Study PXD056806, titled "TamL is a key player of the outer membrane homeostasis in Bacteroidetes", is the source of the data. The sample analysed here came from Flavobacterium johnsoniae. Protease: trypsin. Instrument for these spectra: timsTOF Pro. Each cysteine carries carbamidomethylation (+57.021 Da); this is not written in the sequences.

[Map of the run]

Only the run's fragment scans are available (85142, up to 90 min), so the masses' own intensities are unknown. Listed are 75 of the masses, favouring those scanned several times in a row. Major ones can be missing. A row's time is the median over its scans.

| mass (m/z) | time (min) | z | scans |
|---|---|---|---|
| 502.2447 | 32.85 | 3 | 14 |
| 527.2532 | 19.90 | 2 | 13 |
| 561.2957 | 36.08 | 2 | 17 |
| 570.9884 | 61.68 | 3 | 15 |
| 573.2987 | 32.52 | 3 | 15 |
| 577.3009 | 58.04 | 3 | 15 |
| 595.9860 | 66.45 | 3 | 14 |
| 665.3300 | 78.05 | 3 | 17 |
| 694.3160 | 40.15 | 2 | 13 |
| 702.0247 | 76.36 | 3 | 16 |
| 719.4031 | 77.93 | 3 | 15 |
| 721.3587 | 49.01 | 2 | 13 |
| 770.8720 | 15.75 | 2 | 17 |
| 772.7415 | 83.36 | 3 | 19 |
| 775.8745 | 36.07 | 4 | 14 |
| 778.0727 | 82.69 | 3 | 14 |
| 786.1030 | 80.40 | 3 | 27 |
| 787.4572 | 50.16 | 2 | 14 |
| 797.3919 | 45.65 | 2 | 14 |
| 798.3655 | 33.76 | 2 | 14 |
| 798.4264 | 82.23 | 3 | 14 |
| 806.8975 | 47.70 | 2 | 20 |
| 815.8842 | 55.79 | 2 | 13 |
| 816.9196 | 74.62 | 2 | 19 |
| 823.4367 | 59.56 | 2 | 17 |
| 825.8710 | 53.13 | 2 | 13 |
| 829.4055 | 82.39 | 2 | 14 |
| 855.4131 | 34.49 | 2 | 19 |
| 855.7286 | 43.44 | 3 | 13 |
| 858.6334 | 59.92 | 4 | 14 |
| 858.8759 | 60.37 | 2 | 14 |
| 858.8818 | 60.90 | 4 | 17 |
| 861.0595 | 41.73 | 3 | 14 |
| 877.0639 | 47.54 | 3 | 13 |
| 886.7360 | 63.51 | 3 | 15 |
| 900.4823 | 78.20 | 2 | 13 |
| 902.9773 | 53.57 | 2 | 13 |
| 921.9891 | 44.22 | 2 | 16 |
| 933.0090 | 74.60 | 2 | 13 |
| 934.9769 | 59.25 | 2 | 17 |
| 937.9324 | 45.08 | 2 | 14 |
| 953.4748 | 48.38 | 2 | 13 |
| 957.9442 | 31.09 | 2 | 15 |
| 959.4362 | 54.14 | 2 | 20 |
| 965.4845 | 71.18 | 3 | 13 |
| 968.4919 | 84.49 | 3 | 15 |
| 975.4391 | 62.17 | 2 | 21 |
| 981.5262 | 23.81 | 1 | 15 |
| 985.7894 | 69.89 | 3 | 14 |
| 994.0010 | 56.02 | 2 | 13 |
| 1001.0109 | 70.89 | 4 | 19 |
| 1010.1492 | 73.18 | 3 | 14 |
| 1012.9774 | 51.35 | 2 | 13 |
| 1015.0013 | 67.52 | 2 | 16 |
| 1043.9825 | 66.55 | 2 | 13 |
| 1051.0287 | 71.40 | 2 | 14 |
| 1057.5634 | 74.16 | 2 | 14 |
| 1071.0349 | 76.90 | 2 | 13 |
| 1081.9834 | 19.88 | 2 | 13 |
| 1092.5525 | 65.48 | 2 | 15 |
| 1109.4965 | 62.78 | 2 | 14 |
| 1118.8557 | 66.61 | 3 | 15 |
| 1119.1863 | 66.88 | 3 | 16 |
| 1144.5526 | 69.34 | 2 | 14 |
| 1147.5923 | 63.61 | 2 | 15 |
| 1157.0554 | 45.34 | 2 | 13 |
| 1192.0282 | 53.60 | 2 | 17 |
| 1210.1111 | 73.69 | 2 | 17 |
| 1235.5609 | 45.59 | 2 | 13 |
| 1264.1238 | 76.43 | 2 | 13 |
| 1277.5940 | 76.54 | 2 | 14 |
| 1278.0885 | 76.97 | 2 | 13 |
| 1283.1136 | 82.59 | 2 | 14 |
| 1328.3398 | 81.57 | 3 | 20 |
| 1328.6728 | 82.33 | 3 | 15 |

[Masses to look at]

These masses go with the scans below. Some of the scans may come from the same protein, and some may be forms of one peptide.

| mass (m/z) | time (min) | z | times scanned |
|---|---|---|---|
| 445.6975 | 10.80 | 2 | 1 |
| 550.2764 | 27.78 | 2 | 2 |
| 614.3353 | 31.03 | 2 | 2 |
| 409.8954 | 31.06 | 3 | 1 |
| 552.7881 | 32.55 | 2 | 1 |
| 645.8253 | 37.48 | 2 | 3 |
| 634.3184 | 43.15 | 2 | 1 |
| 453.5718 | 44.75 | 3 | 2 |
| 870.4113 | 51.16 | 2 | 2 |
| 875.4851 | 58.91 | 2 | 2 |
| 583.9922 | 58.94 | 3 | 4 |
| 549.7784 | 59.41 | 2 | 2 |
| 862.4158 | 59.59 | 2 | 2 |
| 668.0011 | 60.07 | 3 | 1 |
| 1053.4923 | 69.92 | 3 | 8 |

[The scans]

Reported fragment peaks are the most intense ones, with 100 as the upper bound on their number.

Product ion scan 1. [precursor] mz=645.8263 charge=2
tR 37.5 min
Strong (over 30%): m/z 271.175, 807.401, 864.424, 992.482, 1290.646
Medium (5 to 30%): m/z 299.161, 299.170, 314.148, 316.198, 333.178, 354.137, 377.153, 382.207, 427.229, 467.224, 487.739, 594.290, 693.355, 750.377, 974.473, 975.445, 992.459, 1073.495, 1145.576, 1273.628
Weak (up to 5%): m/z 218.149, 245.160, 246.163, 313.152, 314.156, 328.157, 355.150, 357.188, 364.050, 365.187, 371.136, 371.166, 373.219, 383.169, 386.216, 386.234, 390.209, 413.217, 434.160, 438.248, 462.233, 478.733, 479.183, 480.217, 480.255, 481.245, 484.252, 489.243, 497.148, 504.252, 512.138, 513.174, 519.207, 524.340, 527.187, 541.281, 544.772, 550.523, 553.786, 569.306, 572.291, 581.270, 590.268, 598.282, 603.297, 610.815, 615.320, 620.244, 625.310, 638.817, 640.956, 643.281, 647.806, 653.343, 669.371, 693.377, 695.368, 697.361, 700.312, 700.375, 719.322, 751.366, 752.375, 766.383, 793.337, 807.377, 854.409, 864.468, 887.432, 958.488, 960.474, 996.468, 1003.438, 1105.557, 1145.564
Interpreted peaks:
y2	218.149
y3	333.178
y5	594.290
y6	693.355
y7	750.377
y8	807.401
y9	864.424
y10	992.482
y11	1105.557
b4	299.170
b5	427.229
b6	484.252
b7	541.281
b9	697.361
b11	958.488
b12	1073.495
y4-H2O	462.233
y10-H2O	974.473
y10-NH3	975.445
y10-H2O^2	487.739
y11-NH3^2	544.772
y12-NH3	1145.564
b6-NH3	467.224
b8-NH3	581.270
a4	271.175
a9	669.371
precursor	1290.646
Best candidate: AGGLQGGGVNFDAK
P(correct): 99%
Protein: Xylose isomerase (xylA, A5FID3)

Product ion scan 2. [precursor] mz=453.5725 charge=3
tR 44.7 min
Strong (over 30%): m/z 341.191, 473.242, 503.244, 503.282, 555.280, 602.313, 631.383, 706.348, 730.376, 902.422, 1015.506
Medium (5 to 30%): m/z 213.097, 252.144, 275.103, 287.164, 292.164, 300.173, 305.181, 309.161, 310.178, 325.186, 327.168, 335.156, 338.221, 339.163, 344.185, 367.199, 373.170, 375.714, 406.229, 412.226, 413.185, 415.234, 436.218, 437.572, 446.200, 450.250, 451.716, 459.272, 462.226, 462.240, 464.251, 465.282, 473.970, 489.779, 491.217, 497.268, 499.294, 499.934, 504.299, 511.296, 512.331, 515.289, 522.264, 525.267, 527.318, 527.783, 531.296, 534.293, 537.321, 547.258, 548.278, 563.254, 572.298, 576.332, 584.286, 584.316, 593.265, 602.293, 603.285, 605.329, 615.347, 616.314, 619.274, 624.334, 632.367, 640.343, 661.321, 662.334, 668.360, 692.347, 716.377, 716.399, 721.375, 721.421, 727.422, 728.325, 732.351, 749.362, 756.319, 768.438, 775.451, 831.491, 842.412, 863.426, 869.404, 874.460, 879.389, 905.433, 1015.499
Interpreted peaks:
y2	310.178
y3	473.242
y4	602.293
y5	730.376
y7	902.422
y7^2	451.716
y8	1015.506
b9^2	525.267
y2-H2O	292.164
y10-H2O^2	605.329
Best candidate: MIVLGDKEYYK
P(correct): 99%
Protein: Xylose isomerase (xylA, A5FID3)
Further peaks fit a co-eluting peptide: STKGEVLPGATVEIIHKPTGTK [z=5] - y3 305.181, y4 406.229, b5 503.244, y5 503.282, b6 602.313, y7 768.438

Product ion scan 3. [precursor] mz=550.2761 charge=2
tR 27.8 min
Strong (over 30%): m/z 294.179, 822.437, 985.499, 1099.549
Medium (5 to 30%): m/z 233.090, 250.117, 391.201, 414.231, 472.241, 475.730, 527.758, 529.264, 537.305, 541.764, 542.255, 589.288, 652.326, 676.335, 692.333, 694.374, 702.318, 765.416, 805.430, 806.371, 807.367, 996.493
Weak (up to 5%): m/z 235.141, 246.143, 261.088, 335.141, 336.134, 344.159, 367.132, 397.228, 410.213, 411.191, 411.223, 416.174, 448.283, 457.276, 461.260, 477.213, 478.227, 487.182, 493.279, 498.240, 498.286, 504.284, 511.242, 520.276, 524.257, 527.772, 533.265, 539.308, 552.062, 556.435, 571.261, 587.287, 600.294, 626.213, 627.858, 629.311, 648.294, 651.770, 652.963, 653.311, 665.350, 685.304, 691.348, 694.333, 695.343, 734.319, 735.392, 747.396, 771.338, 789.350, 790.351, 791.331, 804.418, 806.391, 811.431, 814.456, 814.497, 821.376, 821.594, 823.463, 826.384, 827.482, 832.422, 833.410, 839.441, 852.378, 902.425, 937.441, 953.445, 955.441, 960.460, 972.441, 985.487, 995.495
Interpreted peaks:
y2	294.179
y4	537.305
y5	652.326
y6	765.416
y7	822.437
y8	985.499
b3	335.141
b6	691.348
b7	806.371
b8	953.445
b8^2	477.213
y3-H2O	391.201
y4-NH3	520.276
y6-H2O	747.396
y7-H2O	804.418
b2-NH3	261.088
b7-NH3	789.350
a2	250.117
precursor-NH3^2	541.764
precursor	1099.549
internal LDKD	472.241
Best candidate: NYGLDKDFK
P(correct): 99%
Protein: Xylose isomerase (xylA, A5FID3)

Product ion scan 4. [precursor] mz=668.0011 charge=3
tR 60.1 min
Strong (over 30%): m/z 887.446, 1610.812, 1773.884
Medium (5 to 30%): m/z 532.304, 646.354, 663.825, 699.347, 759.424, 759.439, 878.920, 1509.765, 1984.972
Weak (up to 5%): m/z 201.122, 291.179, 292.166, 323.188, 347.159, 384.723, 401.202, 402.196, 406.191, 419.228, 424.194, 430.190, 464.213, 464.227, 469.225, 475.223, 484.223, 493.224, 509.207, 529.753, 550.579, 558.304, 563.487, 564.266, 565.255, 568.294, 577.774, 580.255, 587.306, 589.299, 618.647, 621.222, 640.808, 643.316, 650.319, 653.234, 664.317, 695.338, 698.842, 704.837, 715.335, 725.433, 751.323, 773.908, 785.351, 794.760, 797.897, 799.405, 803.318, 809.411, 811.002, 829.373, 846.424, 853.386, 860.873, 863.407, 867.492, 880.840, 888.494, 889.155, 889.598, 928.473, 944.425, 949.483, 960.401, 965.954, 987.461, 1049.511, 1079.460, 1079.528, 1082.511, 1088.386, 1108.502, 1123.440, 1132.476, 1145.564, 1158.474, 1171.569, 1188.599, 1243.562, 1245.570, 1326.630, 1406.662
Interpreted peaks:
y4	419.228
y5	532.304
y6	646.354
y7	759.439
y8	888.494
y11	1188.599
y13^2	698.842
y14	1509.765
y15	1610.812
y16	1773.884
y16^2	887.446
b4	493.224
b11	1243.562
y4-NH3	402.196
y9-NH3	928.473
y11-NH3	1171.569
y16-NH3^2	878.920
b4-H2O	475.223
a2	201.122
Best candidate: DLYTIAHENGELNLQSGK
P(correct): 99%
Protein: Xylose isomerase (xylA, A5FID3)

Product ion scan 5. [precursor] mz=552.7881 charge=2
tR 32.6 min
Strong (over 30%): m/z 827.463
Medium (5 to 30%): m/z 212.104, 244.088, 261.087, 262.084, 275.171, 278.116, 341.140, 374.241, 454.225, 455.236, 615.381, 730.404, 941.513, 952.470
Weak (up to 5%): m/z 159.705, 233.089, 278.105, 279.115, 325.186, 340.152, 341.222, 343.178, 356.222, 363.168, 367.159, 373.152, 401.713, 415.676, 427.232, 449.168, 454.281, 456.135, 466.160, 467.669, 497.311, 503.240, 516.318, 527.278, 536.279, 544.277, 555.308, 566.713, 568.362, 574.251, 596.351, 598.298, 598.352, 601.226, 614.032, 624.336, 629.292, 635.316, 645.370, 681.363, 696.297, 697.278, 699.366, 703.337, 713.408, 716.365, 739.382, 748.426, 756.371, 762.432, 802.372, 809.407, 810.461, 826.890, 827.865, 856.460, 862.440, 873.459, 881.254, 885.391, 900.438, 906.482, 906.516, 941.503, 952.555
Interpreted peaks:
y3	275.171
y4	374.241
y6	615.381
y7	730.404
y8	827.463
y9	941.503
b2	278.116
y6-NH3	598.352
b2-NH3	261.087
b5-NH3	601.226
precursor-NH3^2	544.277
internal NP	212.104
internal PDQIVA	624.336
Best candidate: YNPDQIVAGK
P(correct): 99%
Protein: Xylose isomerase (xylA, A5FID3)

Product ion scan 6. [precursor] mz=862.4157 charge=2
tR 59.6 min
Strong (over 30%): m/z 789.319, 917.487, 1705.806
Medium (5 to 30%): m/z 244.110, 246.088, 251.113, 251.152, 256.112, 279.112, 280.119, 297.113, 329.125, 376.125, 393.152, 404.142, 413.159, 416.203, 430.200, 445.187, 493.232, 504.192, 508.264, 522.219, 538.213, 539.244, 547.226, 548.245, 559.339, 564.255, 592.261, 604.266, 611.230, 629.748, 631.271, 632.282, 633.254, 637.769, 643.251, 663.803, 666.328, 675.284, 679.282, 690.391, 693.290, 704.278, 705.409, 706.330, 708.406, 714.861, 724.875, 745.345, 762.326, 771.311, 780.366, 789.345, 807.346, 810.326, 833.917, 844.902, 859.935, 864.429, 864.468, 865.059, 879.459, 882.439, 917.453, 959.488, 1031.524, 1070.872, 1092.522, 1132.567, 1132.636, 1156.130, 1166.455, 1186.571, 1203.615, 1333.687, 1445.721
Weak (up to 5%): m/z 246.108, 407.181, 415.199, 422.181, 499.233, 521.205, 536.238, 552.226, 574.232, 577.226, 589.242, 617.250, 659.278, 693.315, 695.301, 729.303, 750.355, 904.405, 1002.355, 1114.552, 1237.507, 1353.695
Interpreted peaks:
y6	705.409
y8	917.487
y9	1031.524
y10	1132.567
y11	1203.615
y13^2	666.328
y14	1445.721
b2	279.112
b3	393.152
b6	592.261
b7	693.315
b8	807.346
b9	904.405
y10-H2O	1114.552
y11-NH3	1186.571
y14-NH3^2	714.861
y15-NH3^2	780.366
b5-NH3	504.192
b7-H2O	675.284
b8-H2O	789.345
Best candidate: FMNGAATNPDFNVVAR
P(correct): 99%
Protein: Xylose isomerase (xylA, A5FID3)

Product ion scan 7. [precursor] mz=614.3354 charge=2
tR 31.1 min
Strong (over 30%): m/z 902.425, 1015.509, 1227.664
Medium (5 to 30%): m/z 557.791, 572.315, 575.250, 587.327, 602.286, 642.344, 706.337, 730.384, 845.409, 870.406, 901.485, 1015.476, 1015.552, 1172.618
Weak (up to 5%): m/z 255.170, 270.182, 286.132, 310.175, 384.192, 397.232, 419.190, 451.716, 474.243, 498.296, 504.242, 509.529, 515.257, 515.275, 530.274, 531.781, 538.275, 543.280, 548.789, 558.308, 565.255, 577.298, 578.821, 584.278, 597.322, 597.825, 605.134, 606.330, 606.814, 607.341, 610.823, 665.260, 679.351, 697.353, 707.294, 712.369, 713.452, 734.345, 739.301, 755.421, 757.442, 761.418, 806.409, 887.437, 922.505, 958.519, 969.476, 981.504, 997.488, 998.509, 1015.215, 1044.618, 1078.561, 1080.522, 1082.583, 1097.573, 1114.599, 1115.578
Relative to scan 2, this peptide measures about 131.04 Da lighter. Shared peaks include that scan's y2, y4, y5, y7, y7^2 and y8.
Interpreted peaks:
y2	310.175
y4	602.286
y5	730.384
y6	845.409
y7	902.425
y7^2	451.716
y8	1015.509
y9	1114.599
y9^2	557.791
b5	498.296
b7	755.421
y4-H2O	584.278
y5-H2O	712.369
y8-H2O	997.488
y9-H2O^2	548.789
precursor	1227.664
internal VLG	270.182
Best candidate: IVLGDKEYYK
P(correct): 99%
Protein: Xylose isomerase (xylA, A5FID3)

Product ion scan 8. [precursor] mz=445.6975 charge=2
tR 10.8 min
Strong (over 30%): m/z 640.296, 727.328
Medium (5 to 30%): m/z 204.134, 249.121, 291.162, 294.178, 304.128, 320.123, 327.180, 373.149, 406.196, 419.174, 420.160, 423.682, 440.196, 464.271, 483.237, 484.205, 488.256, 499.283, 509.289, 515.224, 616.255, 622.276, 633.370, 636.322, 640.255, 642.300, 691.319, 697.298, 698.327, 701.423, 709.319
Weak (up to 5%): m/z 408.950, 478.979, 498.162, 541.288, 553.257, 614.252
Interpreted peaks:
y2	204.134
y3	291.162
y4	406.196
y5	553.257
y6	640.296
y7	727.328
y6-H2O	622.276
y7-H2O	709.319
b3-H2O	320.123
Best candidate: YSSFDSGK
P(correct): 99%
Protein: Xylose isomerase (xylA, A5FID3)

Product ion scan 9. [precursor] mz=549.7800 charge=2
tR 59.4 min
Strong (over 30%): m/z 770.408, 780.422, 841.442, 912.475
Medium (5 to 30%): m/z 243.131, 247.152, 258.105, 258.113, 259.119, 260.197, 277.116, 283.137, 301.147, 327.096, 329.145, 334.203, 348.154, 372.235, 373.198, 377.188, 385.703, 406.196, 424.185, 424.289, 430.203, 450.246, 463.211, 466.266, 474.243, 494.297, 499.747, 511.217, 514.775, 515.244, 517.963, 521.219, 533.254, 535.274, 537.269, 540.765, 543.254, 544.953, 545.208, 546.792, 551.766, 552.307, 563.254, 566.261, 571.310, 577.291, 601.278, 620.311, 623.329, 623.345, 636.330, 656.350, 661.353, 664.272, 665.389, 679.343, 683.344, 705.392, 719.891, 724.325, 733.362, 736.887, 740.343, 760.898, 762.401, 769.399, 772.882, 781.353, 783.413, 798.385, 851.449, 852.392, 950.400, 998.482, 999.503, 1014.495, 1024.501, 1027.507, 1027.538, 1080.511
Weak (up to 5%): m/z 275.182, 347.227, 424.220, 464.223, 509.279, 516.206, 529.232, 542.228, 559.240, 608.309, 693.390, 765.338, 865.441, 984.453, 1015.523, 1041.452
Interpreted peaks:
y3	347.227
y4	494.297
y5	623.345
y6	770.408
y6^2	385.703
y7	841.442
y8	912.475
y9	1027.507
b3	258.105
b4	329.145
y6-NH3^2	377.188
a4	301.147
precursor-H2O^2	540.765
internal AFE	348.154
internal FEF	424.185
internal FEFI	537.269
Best candidate: ADAAFEFISK
P(correct): 99%
Protein: Xylose isomerase (xylA, A5FID3)

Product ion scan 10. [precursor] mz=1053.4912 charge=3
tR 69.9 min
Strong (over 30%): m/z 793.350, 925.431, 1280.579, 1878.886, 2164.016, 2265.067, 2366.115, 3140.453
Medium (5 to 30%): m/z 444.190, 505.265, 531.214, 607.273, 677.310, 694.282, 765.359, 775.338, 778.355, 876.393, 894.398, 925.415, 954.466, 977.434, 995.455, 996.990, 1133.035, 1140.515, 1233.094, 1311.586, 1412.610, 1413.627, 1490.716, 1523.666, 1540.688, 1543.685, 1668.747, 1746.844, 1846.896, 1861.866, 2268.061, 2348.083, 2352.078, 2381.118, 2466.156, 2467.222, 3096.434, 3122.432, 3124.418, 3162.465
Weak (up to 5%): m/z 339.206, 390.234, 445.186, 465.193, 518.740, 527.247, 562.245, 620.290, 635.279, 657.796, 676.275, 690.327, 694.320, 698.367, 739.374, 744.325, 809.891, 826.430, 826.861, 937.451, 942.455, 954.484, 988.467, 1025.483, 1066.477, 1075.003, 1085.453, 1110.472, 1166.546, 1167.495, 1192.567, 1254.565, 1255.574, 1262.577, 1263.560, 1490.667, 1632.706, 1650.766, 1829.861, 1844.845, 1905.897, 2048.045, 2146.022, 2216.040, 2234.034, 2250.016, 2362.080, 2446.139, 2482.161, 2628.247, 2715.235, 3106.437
Interpreted peaks: none
Best candidate: no peptide assigned
Part of the spectrum fits: WAADSYVTTNGLPIQQTGNSQFTGDDTAAK [z=3] - y4 390.234, b4 444.190, y5 505.265, y6 620.290, y7 677.310, b6 694.282, y8 778.355, b7 793.350, b8 894.398, y9 925.431, y11 1140.515, y12 1254.565, y13 1311.586, y15 1540.688, y16 1668.747, b17 1846.896, y18 1878.886

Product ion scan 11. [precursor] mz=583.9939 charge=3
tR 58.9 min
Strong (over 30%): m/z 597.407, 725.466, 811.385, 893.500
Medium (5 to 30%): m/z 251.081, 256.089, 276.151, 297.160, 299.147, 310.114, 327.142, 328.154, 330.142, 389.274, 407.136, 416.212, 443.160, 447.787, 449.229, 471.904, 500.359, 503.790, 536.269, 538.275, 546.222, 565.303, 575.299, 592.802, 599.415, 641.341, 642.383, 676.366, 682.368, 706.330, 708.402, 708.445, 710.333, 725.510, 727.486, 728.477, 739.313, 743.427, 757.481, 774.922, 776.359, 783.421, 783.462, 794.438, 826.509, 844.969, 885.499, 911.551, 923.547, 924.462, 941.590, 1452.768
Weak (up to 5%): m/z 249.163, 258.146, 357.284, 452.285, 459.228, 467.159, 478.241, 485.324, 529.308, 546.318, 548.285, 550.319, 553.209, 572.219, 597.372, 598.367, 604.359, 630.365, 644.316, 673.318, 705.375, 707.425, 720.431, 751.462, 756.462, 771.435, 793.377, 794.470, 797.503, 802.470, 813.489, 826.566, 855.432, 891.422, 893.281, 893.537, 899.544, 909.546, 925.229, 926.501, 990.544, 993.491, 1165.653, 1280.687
Interpreted peaks:
y2	276.151
y4	536.269
y6	710.333
y7	811.385
y8	924.462
y10	1165.653
y11	1280.687
y12^2	676.366
y13	1452.768
y14^2	783.421
b8	826.509
y2-H2O	258.146
y7-H2O	793.377
y14-NH3^2	774.922
b5-H2O	452.285
internal TADK	416.212
Best candidate: ALLTADKIITSSPYEK
P(correct): 99%
Protein: Xylose isomerase (xylA, A5FID3)

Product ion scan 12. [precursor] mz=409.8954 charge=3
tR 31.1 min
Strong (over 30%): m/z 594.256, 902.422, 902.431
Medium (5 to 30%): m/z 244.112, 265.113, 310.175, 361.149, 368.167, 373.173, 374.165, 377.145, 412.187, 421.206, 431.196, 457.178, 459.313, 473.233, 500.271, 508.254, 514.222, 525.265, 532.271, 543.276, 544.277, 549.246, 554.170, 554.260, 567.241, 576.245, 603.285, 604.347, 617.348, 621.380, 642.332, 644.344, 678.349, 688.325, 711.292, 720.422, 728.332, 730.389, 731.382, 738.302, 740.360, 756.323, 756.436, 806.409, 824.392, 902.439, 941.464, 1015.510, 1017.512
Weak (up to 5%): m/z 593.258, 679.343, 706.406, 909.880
The same neutral mass as scan 7, at another charge and at about the same time. Shared peaks include scan 7's y2, y5, y7 and y8.
Interpreted peaks:
y2	310.175
y3	473.233
y5	730.389
y7	902.422
y8	1015.510
y8^2	508.254
b9-H2O^2	532.271
internal DKE	373.173
internal KEY	421.206
Best candidate: IVLGDKEYYK
P(correct): 90%
Protein: Xylose isomerase (xylA, A5FID3)

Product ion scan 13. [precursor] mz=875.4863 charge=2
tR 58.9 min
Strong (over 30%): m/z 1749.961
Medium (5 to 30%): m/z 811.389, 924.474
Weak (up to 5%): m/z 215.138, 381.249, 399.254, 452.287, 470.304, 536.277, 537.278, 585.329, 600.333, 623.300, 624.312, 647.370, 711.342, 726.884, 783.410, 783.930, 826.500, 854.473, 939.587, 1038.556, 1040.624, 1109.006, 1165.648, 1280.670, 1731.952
Same neutral mass as scan 11, in a different charge state and at about the same time. Shared peaks include that scan's b8, y4, y7, y8, y10, y11 and y14^2.
Interpreted peaks:
y4	536.277
y5	623.300
y7	811.389
y8	924.474
y10	1165.648
y11	1280.670
y13^2	726.884
y14^2	783.410
b4	399.254
b5	470.304
b6	585.329
b8	826.500
b9	939.587
b10	1040.624
b4-H2O	381.249
b5-H2O	452.287
b13-H2O^2	647.370
precursor	1749.961
Best candidate: ALLTADKIITSSPYEK
P(correct): 99%
Protein: Xylose isomerase (xylA, A5FID3)

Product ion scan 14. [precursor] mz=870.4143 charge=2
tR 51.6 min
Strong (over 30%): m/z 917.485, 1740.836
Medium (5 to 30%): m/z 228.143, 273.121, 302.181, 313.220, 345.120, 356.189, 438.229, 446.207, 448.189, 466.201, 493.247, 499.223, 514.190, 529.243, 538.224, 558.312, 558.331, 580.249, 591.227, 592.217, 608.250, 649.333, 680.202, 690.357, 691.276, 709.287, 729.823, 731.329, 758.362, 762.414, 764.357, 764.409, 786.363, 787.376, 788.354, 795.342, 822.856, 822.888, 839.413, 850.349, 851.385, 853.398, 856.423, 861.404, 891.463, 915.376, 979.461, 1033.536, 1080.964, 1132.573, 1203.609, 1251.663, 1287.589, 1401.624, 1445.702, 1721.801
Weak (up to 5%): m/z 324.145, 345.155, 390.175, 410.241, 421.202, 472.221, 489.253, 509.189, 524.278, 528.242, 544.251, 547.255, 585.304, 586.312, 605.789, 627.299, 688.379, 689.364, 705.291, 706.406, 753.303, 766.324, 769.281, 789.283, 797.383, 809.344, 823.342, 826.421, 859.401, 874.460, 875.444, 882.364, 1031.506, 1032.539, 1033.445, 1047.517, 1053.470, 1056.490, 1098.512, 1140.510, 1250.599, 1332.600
Relative to scan 6, the neutral mass is about 16.00 Da heavier. The peaks in common include scan 6's y8, y10, y11 and y14. Shifted by that mass: that scan's b6 to 608.250, b8 to 823.342.
Interpreted peaks:
y5	558.331
y8	917.485
y10	1132.573
y11	1203.609
y14	1445.702
b6	608.250
b7	709.287
b8	823.342
y6-NH3	688.379
y15-NH3^2	788.354
b3-CH4SO	345.155
b6-CH4SO	544.251
b6-NH3	591.227
b7-H2O	691.276
a6	580.249
a8	795.342
precursor-H2O^2	861.404
Best candidate: FM(ox)NGAATNPDFNVVAR
P(correct): 90%
Protein: Xylose isomerase (xylA, A5FID3)

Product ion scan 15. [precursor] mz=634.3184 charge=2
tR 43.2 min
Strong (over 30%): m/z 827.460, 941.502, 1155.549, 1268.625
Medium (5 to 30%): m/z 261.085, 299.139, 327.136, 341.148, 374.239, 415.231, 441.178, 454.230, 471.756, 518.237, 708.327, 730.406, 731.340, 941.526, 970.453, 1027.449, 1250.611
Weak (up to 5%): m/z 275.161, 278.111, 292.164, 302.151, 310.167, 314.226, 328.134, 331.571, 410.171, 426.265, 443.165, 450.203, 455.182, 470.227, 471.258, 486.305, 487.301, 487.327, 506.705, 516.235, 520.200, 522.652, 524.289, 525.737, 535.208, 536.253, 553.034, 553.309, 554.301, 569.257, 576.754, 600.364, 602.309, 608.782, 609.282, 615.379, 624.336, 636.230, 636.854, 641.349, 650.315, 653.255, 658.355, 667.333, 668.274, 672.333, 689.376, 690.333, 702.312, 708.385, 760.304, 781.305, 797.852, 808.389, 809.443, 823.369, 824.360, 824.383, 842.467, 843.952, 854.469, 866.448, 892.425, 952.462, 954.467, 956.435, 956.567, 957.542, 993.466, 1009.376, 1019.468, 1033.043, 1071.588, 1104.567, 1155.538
Against scan 5, this peptide measures about 163.06 Da heavier. Shared peaks include that scan's y4, y6, y7, y8 and y9. Moved by the same mass: scan 5's b2 to 441.178 (b3 here).
Interpreted peaks:
y4	374.239
y5	487.327
y6	615.379
y7	730.406
y8	827.460
y9	941.502
y9^2	471.258
y10	1104.567
b2	327.136
b3	441.178
b5	653.255
b6	781.305
b8	993.466
y8-H2O	809.443
b5-NH3	636.230
a2	299.139
internal PDQI	454.230
internal PDQIVA	624.336
Best candidate: YYNPDQIVAGK
P(correct): 99%
Protein: Xylose isomerase (xylA, A5FID3)

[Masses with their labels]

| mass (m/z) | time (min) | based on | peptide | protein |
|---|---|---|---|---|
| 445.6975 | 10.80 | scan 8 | YSSFDSGK | xylA |
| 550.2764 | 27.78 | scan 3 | NYGLDKDFK | xylA |
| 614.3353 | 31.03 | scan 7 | IVLGDKEYYK | xylA |
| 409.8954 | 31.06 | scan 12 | IVLGDKEYYK | xylA |
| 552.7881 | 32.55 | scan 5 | YNPDQIVAGK | xylA |
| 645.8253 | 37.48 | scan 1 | AGGLQGGGVNFDAK | xylA |
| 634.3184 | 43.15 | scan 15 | YYNPDQIVAGK | xylA |
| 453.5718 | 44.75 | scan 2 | MIVLGDKEYYK | xylA |
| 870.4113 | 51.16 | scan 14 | FM(ox)NGAATNPDFNVVAR | xylA |
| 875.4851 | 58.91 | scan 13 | ALLTADKIITSSPYEK | xylA |
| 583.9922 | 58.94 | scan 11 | ALLTADKIITSSPYEK | xylA |
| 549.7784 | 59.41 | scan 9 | ADAAFEFISK | xylA |
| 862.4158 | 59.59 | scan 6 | FMNGAATNPDFNVVAR | xylA |
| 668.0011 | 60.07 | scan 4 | DLYTIAHENGELNLQSGK | xylA |
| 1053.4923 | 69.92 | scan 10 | no label | - |

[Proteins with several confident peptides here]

- Scans 1, 2, 3, 4, 5, 6, 7, 8, 9, 11, 12, 13, 14 and 15: 11 peptides of Xylose isomerase (xylA, A5FID3). These scans cover residues 1-11, 31-41, 88-97, 155-170, 261-269, 333-346, 371-386, 392-399 and 412-429 of its 441 residues.